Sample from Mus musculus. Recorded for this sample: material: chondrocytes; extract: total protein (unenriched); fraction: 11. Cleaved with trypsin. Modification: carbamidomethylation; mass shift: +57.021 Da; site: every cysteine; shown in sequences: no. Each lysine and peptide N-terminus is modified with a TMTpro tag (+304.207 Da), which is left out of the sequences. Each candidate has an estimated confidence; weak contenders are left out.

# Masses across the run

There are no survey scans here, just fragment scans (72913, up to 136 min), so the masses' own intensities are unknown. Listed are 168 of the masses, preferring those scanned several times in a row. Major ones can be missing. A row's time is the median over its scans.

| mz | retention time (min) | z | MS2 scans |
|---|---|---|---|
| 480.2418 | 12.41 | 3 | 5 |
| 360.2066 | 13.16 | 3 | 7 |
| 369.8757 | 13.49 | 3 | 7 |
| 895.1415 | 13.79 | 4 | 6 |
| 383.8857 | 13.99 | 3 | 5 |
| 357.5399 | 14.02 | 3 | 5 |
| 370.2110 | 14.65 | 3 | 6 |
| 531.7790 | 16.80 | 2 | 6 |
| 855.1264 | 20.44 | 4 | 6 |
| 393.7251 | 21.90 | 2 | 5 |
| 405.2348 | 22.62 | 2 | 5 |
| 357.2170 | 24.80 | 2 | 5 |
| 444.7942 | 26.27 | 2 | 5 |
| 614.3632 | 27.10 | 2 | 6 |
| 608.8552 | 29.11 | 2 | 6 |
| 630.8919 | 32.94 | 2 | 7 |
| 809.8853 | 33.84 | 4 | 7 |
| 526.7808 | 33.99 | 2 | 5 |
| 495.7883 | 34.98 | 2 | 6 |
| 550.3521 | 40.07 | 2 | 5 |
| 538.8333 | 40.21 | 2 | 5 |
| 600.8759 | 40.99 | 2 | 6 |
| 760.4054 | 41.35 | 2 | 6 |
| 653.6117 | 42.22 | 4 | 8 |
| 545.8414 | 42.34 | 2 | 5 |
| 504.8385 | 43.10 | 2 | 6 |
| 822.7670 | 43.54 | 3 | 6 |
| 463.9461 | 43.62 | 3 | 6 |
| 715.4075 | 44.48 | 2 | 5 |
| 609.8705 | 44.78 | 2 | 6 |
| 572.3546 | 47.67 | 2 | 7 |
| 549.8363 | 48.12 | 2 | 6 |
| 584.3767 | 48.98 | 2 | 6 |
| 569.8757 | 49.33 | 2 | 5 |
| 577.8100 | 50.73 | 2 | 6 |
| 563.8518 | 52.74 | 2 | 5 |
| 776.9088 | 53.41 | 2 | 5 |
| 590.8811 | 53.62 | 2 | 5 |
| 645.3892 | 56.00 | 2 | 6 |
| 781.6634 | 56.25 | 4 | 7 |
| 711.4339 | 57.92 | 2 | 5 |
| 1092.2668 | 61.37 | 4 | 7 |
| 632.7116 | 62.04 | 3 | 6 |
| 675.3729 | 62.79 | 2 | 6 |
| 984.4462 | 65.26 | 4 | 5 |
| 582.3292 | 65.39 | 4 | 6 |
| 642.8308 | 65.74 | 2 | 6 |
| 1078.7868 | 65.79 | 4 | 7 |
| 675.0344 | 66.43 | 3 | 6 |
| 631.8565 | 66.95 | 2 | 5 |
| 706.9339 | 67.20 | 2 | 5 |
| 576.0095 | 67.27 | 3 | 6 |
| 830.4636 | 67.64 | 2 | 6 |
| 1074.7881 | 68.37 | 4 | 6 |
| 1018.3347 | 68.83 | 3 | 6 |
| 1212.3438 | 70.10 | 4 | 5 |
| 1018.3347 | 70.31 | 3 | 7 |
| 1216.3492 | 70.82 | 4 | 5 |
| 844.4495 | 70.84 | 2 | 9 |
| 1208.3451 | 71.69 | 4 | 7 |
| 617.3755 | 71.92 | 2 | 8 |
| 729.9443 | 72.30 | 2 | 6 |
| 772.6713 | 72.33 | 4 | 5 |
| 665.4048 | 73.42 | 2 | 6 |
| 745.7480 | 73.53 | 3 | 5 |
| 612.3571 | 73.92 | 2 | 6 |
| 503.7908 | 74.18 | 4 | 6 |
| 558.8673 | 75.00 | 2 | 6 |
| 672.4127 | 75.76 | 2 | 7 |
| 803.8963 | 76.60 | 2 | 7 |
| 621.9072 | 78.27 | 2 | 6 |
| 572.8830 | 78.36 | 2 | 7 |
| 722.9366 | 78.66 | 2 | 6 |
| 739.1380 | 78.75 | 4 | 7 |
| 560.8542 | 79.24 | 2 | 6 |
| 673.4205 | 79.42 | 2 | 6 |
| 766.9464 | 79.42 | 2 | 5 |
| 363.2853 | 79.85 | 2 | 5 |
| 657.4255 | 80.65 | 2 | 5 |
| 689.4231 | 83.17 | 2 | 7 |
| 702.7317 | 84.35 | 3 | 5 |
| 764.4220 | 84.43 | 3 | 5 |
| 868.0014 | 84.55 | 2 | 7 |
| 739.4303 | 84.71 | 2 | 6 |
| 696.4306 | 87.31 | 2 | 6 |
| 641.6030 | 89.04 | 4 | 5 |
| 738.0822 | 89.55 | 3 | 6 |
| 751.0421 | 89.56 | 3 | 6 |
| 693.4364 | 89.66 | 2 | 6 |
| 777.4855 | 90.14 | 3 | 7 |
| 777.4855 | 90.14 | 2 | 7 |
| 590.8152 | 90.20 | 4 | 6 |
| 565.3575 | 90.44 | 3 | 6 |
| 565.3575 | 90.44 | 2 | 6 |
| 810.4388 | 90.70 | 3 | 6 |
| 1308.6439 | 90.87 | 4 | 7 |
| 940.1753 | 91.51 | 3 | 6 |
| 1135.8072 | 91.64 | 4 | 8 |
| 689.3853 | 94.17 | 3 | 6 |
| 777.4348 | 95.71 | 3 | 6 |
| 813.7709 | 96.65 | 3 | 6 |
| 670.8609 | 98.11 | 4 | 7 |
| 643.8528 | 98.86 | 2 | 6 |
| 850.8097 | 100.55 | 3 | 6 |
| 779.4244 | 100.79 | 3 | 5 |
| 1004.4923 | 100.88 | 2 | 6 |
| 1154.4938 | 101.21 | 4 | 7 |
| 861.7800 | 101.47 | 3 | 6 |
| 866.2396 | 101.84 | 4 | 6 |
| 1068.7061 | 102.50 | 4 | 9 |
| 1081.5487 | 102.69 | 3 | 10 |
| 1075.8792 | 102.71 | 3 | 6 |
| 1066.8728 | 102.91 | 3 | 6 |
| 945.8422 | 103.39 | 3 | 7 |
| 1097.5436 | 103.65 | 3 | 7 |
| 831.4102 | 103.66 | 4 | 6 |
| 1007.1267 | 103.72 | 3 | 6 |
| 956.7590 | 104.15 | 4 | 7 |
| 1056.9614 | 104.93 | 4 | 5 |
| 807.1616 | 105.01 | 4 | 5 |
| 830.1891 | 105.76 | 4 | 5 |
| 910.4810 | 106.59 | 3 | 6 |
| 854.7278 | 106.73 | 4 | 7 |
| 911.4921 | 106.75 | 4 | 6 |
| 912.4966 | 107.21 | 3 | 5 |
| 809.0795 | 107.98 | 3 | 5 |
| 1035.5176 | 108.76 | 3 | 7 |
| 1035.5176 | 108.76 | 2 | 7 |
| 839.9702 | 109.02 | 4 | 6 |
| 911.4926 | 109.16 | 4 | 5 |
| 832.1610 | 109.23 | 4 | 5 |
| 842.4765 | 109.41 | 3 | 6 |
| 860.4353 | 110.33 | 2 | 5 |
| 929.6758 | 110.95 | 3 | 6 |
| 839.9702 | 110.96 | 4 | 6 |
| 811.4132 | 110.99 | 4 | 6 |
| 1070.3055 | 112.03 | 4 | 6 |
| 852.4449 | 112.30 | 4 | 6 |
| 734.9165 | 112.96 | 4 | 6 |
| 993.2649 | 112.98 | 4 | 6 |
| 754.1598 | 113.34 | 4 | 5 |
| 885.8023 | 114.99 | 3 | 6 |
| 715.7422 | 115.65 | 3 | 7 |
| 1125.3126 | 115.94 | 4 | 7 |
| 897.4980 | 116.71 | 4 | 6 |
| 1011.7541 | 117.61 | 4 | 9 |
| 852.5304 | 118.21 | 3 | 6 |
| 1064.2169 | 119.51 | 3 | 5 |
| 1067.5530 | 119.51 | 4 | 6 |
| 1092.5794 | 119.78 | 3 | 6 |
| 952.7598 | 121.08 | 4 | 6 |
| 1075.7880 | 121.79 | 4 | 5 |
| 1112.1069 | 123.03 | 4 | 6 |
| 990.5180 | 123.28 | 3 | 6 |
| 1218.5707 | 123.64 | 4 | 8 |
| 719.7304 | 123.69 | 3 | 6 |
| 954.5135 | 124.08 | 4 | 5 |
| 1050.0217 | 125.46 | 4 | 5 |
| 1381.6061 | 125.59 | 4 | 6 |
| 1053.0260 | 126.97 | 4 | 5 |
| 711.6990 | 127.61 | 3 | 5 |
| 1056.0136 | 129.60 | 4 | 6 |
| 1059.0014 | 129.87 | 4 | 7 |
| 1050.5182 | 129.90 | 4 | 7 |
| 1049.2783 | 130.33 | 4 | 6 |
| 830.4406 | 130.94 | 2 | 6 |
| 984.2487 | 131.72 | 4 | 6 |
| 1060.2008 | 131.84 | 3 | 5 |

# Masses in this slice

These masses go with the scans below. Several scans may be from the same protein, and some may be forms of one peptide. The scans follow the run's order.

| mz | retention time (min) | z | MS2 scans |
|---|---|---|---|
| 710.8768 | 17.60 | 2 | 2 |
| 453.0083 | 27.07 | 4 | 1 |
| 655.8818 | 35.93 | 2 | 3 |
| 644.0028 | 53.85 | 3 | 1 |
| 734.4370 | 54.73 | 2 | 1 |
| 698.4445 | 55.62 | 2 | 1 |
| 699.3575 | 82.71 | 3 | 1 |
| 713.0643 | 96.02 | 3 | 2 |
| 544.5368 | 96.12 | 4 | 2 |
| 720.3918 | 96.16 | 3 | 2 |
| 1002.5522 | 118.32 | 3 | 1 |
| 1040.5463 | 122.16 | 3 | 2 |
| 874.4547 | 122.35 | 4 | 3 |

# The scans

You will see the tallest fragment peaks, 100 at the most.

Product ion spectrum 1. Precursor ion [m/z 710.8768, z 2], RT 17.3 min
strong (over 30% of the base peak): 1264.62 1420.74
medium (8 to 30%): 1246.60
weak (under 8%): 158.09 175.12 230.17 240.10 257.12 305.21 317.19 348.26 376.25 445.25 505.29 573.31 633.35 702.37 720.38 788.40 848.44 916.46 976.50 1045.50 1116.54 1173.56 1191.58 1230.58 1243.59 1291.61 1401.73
Best match: AEQSQQQAAR (very high, 99%)
Source protein: CAP-Gly domain-containing linker protein 1 (Clip1, Q922J3)
Peak identities:
175.12: y1
317.19: y3
445.25: y4
573.31: y5
788.40: y7
916.46: y8
1045.50: y9
376.25: b1
505.29: b2
633.35: b3
720.38: b4
848.44: b5
976.50: b6
158.09: y1-NH3
348.26: a1
702.37: precursor-NH3^2+
1420.74: precursor
305.21: tag ion

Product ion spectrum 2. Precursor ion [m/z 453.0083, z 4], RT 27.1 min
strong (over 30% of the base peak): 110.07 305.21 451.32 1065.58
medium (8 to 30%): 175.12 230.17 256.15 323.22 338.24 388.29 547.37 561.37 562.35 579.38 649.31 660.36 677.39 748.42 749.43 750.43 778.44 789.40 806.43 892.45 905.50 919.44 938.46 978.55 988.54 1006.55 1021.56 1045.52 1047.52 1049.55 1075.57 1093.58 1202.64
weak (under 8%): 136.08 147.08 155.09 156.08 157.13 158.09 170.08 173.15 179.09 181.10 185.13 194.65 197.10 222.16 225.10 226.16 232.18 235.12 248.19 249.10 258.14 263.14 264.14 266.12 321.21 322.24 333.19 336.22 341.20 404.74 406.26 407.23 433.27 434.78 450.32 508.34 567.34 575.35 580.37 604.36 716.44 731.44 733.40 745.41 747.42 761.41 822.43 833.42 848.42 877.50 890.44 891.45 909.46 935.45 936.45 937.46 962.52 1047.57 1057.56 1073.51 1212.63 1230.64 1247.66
Best match: TRDEVTSHQK (very high, 99%)
Source protein: CAP-Gly domain-containing linker protein 1 (Clip1, Q922J3)
Peak identities:
451.32: y1
226.16: y1^2+
579.38: y2
716.44: y3
1247.66: y8
406.26: b1
677.39: b3
806.43: b4
905.50: b5
1006.55: b6
1093.58: b7
1230.64: b8
561.37: y2-H2O
562.35: y2-NH3
660.36: b3-NH3
789.40: b4-NH3
988.54: b6-H2O
1075.57: b7-H2O
1212.63: b8-H2O
778.44: a4
877.50: a5
978.55: a6
1065.58: a7
1202.64: a8
110.07: immonium H
305.21: tag ion

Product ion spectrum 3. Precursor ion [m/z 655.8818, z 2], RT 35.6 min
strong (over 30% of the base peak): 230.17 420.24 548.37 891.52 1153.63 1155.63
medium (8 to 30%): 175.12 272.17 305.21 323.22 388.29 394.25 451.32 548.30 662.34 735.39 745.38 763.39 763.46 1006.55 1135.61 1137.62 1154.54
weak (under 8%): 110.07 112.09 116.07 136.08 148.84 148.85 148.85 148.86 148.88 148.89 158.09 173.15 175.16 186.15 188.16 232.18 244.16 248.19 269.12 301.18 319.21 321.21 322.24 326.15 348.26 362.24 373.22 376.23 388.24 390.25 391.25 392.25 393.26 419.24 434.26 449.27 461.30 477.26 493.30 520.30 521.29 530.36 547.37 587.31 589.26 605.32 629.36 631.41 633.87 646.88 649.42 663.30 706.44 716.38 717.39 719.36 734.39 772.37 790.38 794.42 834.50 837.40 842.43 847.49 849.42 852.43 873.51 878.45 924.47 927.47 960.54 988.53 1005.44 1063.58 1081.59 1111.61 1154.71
Best match: N[+0.9840]GAGGTPK (very high, 99%)
Source protein: Sphingomyelin phosphodiesterase 3 (Smpd3, Q9JJY3)
Peak identities:
451.32: y1
548.37: y2
649.42: y3
706.44: y4
763.46: y5
834.50: y6
891.52: y7
420.24: b1
477.26: b2
548.30: b3
605.32: b4
662.34: b5
763.39: b6
530.36: y2-H2O
631.41: y3-H2O
873.51: y7-H2O
587.31: b4-H2O
745.38: b6-H2O
842.43: b7-H2O
392.25: a1
449.27: a2
520.30: a3
735.39: a6
646.88: precursor-H2O^2+
305.21: tag ion

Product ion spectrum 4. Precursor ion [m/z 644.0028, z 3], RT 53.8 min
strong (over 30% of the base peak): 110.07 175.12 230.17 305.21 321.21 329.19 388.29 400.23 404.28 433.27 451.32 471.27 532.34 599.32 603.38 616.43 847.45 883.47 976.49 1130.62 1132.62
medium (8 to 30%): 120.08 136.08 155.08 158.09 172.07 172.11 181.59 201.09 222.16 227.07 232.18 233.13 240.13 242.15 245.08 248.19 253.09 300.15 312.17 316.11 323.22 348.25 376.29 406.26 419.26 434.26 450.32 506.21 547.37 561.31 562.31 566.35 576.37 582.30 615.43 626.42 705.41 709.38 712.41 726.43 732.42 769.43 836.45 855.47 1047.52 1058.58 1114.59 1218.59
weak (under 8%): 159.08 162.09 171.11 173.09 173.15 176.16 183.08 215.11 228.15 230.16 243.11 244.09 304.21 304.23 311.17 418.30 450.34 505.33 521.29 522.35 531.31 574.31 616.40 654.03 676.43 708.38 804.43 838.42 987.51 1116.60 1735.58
Best match: VQAEDEANGLQAAPGR (very high, 99%)
Source protein: CAP-Gly domain-containing linker protein 1 (Clip1, Q922J3)
Peak identities:
175.12: y1
329.19: y3
400.23: y4
471.27: y5
599.32: y6
712.41: y7
769.43: y8
883.47: y9
404.28: b1
532.34: b2
603.38: b3
732.42: b4
847.45: b5
976.49: b6
1047.52: b7
1218.59: b9
158.09: y1-NH3
215.11: y2-NH3
312.17: y3-NH3
582.30: y6-NH3
376.29: a1
240.13: int. AAP
243.11: int. ANG
316.11: int. AED
305.21: tag ion

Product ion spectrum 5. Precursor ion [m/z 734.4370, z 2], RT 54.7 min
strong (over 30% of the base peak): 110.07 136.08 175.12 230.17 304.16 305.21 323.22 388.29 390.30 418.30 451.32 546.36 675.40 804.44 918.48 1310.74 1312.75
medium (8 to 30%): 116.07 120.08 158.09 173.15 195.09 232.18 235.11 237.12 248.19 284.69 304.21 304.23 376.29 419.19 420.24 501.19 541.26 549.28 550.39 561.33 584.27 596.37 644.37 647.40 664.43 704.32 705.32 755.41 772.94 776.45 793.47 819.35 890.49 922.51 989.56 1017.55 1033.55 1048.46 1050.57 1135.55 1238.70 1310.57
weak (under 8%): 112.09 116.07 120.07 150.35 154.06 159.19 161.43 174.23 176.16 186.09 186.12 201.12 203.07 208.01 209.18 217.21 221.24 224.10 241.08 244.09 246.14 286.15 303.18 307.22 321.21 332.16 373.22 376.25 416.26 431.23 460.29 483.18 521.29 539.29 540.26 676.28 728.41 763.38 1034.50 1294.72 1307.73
Best match: LQEENVK (high, 85%) or IQEENVK (very low, 15%)
The I/L forms fit the peaks equally well.
Source protein: CAP-Gly domain-containing linker protein 1 (Clip1, Q922J3) (or a close relative)
Peak identities, assuming the first:
451.32: y1
550.39: y2
664.43: y3
793.47: y4
922.51: y5
1050.57: y6
418.30: b1
546.36: b2
675.40: b3
804.44: b4
918.48: b5
1017.55: b6
776.45: y4-NH3
1033.55: y6-NH3
390.30: a1
647.40: a3
890.49: a5
989.56: a6
501.19: int. QEEN
305.21: tag ion

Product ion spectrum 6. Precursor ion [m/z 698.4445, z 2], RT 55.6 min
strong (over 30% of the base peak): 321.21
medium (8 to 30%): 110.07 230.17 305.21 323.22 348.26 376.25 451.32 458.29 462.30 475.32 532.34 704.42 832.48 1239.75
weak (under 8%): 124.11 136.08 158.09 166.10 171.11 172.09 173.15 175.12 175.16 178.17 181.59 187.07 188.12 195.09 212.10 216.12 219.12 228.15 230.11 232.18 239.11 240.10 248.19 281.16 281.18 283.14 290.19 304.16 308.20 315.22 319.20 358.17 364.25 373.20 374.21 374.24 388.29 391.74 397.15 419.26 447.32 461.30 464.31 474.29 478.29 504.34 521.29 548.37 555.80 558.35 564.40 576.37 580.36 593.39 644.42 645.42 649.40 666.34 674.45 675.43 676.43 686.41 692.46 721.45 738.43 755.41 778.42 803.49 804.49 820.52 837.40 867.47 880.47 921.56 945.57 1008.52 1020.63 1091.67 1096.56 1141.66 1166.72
Best match: AVTQQIK (very high, 99%)
Source protein: E3 ubiquitin-protein ligase UBR2 (Ubr2, Q6WKZ8)
Peak identities:
451.32: y1
564.40: y2
692.46: y3
820.52: y4
921.56: y5
1020.63: y6
376.25: b1
475.32: b2
576.37: b3
704.42: b4
832.48: b5
945.57: b6
674.45: y3-H2O
675.43: y3-NH3
803.49: y4-NH3
558.35: b3-H2O
686.41: b4-H2O
348.26: a1
447.32: a2
548.37: a3
676.43: a4
804.49: a5
358.17: int. TQQ
305.21: tag ion

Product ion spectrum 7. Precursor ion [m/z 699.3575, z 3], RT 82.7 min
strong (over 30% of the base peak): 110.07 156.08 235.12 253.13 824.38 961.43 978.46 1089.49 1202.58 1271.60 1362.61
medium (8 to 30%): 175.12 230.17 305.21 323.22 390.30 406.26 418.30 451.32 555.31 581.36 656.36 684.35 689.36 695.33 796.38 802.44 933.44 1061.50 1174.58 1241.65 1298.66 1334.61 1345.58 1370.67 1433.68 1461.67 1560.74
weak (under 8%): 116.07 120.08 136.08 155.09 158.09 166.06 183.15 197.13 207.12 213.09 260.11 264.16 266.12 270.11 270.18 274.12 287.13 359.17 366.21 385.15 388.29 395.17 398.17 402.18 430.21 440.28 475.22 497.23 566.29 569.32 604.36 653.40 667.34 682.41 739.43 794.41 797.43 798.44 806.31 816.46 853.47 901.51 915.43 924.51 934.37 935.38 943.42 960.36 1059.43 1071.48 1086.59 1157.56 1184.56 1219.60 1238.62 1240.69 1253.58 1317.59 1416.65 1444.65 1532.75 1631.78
Best match: TCEEHQLCVVAVLPH (very high, 99%)
Source protein: Protein disulfide-isomerase A6 (Pdia6, Q922R8)
Peak identities:
156.08: y1
253.13: y2
366.21: y3
406.26: b1
566.29: b2
695.33: b3
824.38: b4
961.43: b5
1089.49: b6
1202.58: b7
1362.61: b8
1461.67: b9
1560.74: b10
1631.78: b11
235.12: y2-H2O
943.42: b5-H2O
1071.48: b6-H2O
1184.56: b7-H2O
1345.58: b8-NH3
1444.65: b9-NH3
667.34: a3
796.38: a4
933.44: a5
1061.50: a6
1174.58: a7
1334.61: a8
1433.68: a9
1532.75: a10
260.11: int. CV
266.12: int. HQ
270.18: int. VVA
274.12: int. LC
359.17: int. CVV
395.17: int. EHQ
402.18: int. QLC
430.21: int. CVVA
110.07: immonium H
305.21: tag ion

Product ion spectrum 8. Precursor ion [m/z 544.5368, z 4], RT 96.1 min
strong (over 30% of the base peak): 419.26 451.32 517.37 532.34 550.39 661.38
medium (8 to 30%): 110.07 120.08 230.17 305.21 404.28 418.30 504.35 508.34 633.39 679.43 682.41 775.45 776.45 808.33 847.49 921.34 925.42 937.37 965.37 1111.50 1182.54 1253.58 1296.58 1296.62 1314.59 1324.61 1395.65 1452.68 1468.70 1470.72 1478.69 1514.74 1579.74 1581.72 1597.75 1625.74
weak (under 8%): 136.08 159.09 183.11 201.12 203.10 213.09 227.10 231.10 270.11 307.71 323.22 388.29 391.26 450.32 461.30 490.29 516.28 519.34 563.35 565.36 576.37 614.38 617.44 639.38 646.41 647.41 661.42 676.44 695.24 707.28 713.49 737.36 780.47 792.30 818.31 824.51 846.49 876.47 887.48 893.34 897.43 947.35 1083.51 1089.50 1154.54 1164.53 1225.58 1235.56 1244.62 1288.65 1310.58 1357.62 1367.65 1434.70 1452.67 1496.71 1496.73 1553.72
Best match: NLEPEWAAAATEVK, carrying a calcium ion in place of two protons (+37.947 Da) at an undetermined site (high, 90%)
Source protein: Protein disulfide-isomerase A6 (Pdia6, Q922R8)
Peak identities:
451.32: y1
550.39: y2
679.43: y3
780.47: y4
1514.74: y11
419.26: b1
532.34: b2
661.38: b3
925.42: b5
1111.50: b6
1182.54: b7
1253.58: b8
1324.61: b9
1395.65: b10
1496.71: b11
1625.74: b12
661.42: y3-H2O
1496.73: y11-H2O
1164.53: b7-H2O
1235.56: b8-H2O
1478.69: b11-H2O
391.26: a1
504.35: a2
633.39: a3
897.43: a5
1083.51: a6
1154.54: a7
1225.58: a8
1296.62: a9
1367.65: a10
1468.70: a11
1597.75: a12
203.10: int. TE-CO
213.09: int. TE-H2O
227.10: int. EP
231.10: int. TE
159.09: immonium W
305.21: tag ion

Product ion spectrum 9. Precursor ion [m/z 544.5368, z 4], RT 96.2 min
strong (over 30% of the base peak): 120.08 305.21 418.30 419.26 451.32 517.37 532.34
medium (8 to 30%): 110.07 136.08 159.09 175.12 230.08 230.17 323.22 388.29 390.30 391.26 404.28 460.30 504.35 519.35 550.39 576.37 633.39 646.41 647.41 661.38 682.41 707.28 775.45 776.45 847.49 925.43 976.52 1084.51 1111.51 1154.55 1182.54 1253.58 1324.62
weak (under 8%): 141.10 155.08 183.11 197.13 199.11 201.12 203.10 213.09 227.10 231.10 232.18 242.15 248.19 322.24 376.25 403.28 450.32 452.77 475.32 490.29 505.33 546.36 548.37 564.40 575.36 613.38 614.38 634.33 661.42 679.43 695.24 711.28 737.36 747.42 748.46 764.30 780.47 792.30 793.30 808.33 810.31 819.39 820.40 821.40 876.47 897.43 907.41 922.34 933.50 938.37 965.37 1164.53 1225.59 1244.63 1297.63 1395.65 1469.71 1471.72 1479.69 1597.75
The same precursor as scan 8 and at about the same time. The peaks in common include that scan's b7, b8, b9, b10, y1, y2, y3 and y4.
Best match: NLEPEWAAAATEVK + a calcium ion in place of two protons (+37.947 Da) (site open) (high, 90%)
Source protein: Protein disulfide-isomerase A6 (Pdia6, Q922R8)
Peak identities:
451.32: y1
550.39: y2
679.43: y3
780.47: y4
419.26: b1
532.34: b2
661.38: b3
925.43: b5
1111.51: b6
1182.54: b7
1253.58: b8
1324.62: b9
1395.65: b10
661.42: y3-H2O
452.77: y6-H2O^2+
907.41: b5-H2O
1164.53: b7-H2O
391.26: a1
504.35: a2
633.39: a3
897.43: a5
1154.55: a7
1225.59: a8
199.11: int. EP-CO
203.10: int. TE-CO
213.09: int. TE-H2O
227.10: int. EP
231.10: int. TE
159.09: immonium W
305.21: tag ion

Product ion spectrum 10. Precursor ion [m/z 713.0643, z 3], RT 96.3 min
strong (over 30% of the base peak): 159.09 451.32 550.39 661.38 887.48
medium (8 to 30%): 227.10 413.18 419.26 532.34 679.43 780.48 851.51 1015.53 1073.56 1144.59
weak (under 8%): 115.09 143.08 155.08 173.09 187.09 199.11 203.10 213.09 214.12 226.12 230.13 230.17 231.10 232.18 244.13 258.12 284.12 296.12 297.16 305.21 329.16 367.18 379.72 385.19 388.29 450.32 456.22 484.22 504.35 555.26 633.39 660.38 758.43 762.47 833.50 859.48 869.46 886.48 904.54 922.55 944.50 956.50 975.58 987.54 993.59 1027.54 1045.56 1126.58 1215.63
Compared with scan 8, this peptide measures about 37.95 Da lighter. Shared peaks include scan 8's b1, b2, b3, y1, y2, y3 and y4. Shifted by that mass: that scan's b5 to 887.48, b6 to 1073.56, b7 to 1144.59, b8 to 1215.63.
Best match: NLEPEWAAAATEVK (very high, 99%)
Source protein: Protein disulfide-isomerase A6 (Pdia6, Q922R8)
Peak identities:
451.32: y1
550.39: y2
679.43: y3
780.48: y4
851.51: y5
922.55: y6
993.59: y7
419.26: b1
532.34: b2
661.38: b3
758.43: b4
887.48: b5
1073.56: b6
1144.59: b7
1215.63: b8
762.47: y4-H2O
833.50: y5-H2O
904.54: y6-H2O
975.58: y7-H2O
869.46: b5-H2O
1126.58: b7-H2O
504.35: a2
633.39: a3
859.48: a5
1045.56: a6
115.09: int. AA-CO
143.08: int. AA
155.08: int. AT-H2O
173.09: int. AT
199.11: int. EP-CO
203.10: int. TE-CO
213.09: int. TE-H2O
214.12: int. AAA
226.12: int. AAT-H2O
227.10: int. EP
230.13: int. WA-CO
231.10: int. TE
244.13: int. AAT
258.12: int. WA
329.16: int. WAA
413.18: int. PEW
484.22: int. PEWA
555.26: int. PEWAA
159.09: immonium W
305.21: tag ion

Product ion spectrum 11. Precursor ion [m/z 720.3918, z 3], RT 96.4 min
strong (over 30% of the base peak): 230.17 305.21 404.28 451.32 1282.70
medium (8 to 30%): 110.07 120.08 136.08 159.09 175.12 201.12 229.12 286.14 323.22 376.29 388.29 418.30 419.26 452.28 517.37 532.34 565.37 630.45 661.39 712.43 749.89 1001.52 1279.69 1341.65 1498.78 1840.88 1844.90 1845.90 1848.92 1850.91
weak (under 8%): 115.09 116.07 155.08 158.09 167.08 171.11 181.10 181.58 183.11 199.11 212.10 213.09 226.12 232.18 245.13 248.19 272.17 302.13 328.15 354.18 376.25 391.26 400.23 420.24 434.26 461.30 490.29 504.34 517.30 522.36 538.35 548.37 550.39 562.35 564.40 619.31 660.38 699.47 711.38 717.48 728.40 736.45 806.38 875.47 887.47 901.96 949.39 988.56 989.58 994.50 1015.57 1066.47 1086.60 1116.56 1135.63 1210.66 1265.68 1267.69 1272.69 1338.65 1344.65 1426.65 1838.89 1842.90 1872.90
Compared with scan 10, the neutral mass is about 21.98 Da heavier. Shared peaks include that scan's b1, b2, b3, b5, y1 and y2. Shifted by that mass: that scan's y7 to 1015.57.
Best match: NLEPEWAAAATEVK with a sodium ion in place of a proton (+21.982 Da); the site is not settled (high, 90%)
Source protein: Protein disulfide-isomerase A6 (Pdia6, Q922R8)
Peak identities:
451.32: y1
550.39: y2
1015.57: y7
1086.60: y8
1272.69: y9
1498.78: y11
749.89: y11^2+
419.26: b1
532.34: b2
661.39: b3
887.47: b5
391.26: a1
504.34: a2
159.09: immonium W
305.21: tag ion

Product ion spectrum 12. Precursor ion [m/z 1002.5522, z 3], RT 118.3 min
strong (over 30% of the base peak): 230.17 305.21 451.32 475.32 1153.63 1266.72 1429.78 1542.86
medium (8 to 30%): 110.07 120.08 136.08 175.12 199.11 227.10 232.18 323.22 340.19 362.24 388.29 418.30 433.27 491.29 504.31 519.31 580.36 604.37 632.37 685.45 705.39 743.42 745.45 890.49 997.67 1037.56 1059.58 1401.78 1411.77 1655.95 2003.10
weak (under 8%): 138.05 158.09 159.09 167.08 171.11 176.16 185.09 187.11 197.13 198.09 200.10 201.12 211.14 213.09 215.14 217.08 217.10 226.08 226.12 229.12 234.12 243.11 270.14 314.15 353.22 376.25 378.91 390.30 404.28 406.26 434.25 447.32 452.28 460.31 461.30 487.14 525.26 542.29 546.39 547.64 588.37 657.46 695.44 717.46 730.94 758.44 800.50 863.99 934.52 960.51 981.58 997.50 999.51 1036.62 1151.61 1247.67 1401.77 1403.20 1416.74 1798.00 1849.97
Best match: EKDGDLYILAQNFFYEK (very high, 99%)
Source protein: Heparan sulfate 2-O-sulfotransferase 1 (Hs2st1, Q8R3H7)
Peak identities:
451.32: y1
580.36: y2
743.42: y3
890.49: y4
1037.56: y5
1151.61: y6
434.25: b1
981.58: b3
491.29: b3^2+
1153.63: b5
1266.72: b6
1429.78: b7
1542.86: b8
1655.95: b9
863.99: b10^2+
1411.77: b7-H2O
406.26: a1
1401.78: a7
314.15: int. AQN
120.08: immonium F
136.08: immonium Y
305.21: tag ion

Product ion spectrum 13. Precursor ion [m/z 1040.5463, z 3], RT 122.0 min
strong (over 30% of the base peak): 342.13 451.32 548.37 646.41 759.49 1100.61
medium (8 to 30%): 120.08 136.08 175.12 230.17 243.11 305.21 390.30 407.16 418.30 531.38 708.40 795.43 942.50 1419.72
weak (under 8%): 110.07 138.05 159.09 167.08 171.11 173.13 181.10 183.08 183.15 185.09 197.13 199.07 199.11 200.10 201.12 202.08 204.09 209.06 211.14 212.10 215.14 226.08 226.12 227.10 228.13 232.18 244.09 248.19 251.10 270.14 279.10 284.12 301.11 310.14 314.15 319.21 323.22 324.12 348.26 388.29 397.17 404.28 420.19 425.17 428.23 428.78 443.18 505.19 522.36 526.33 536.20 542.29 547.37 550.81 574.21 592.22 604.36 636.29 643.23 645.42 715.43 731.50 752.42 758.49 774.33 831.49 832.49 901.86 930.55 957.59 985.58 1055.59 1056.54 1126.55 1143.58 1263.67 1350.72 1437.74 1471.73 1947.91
Best match: LIDLPEDYSSLINQASNFSCPK (very high, 99%)
Source protein: E3 ubiquitin-protein ligase UBR2 (Ubr2, Q6WKZ8)
Peak identities:
451.32: y1
548.37: y2
708.40: y3
795.43: y4
942.50: y5
1056.54: y6
1143.58: y7
418.30: b1
531.38: b2
646.41: b3
759.49: b4
985.58: b6
1100.61: b7
1263.67: b8
1350.72: b9
1437.74: b10
1126.55: y7-NH3
1419.72: b10-H2O
390.30: a1
731.50: a4
957.59: a6
173.13: int. SL-CO
183.15: int. LP-CO
199.11: int. PE-CO
200.10: int. QA
201.12: int. SL
202.08: int. SN
211.14: int. LP
227.10: int. PE
228.13: int. IN
243.11: int. NQ
251.10: int. YS
279.10: int. DY
314.15: int. NQA
324.12: int. PED-H2O
342.13: int. PED
420.19: int. ASNF
505.19: int. PEDY
592.22: int. PEDYS
120.08: immonium F
136.08: immonium Y
305.21: tag ion

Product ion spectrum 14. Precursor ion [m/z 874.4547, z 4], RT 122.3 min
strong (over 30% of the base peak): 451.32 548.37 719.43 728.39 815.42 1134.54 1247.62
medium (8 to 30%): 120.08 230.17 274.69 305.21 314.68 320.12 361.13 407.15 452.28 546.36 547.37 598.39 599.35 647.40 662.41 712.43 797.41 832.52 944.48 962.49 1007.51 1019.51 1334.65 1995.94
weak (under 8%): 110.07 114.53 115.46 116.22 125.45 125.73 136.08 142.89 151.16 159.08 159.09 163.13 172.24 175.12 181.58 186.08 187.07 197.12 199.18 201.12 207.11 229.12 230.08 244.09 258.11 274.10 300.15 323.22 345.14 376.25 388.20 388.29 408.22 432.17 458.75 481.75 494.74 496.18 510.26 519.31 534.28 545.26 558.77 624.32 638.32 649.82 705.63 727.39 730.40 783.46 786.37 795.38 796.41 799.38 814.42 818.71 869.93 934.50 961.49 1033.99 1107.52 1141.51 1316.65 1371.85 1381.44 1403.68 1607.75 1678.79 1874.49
Best match: AGLTMNDIDAFEFHEAFSGQILANFK (high, 90%)
Source protein: Trifunctional enzyme subunit beta, mitochondrial (Hadhb, Q99JY0)
Peak identities:
451.32: y1
598.39: y2
712.43: y3
783.46: y4
376.25: b1
546.36: b3
647.40: b4
1007.51: b7
1995.94: b15
1033.99: b16^2+
1107.52: b17^2+
110.07: immonium H
120.08: immonium F
305.21: tag ion

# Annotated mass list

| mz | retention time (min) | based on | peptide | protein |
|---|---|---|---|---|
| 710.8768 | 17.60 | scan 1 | AEQSQQQAAR | Clip1 |
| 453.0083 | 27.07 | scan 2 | TRDEVTSHQK | Clip1 |
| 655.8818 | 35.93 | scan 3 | N[+0.9840]GAGGTPK | Smpd3 |
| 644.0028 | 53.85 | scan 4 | VQAEDEANGLQAAPGR | Clip1 |
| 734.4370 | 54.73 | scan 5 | LQEENVK | Clip1 (or a close relative) |
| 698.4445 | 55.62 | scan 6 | AVTQQIK | Ubr2 |
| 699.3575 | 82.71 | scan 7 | TCEEHQLCVVAVLPH | Pdia6 |
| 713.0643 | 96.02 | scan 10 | NLEPEWAAAATEVK | Pdia6 |
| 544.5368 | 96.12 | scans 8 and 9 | NLEPEWAAAATEVK with a calcium ion in place of two protons (+37.947 Da); the site is not settled | Pdia6 |
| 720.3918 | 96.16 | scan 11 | NLEPEWAAAATEVK + a sodium ion in place of a proton (+21.982 Da) (site open) | Pdia6 |
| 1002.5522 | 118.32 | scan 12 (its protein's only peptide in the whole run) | EKDGDLYILAQNFFYEK | Hs2st1 (rests on one peptide) |
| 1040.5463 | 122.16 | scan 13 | LIDLPEDYSSLINQASNFSCPK | Ubr2 |
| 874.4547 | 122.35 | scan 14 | AGLTMNDIDAFEFHEAFSGQILANFK | Hadhb |

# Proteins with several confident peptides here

- Scans 1, 2, 4 and 5: 4 peptides of CAP-Gly domain-containing linker protein 1 (Clip1, Q922J3). These scans cover residues 128-143, 939-948, 1128-1134 and 1142-1151 of its 1391 residues. 1 of the peptides could also come from a close relative.
- Scans 6 and 13: 2 peptides of E3 ubiquitin-protein ligase UBR2 (Ubr2, Q6WKZ8). These scans cover residues 1249-1255 and 1600-1621 of its 1755 residues.
- Scans 7, 8, 9, 10 and 11: 2 peptides of Protein disulfide-isomerase A6 (Pdia6, Q922R8). These scans cover residues 195-208 and 290-304 of its 440 residues.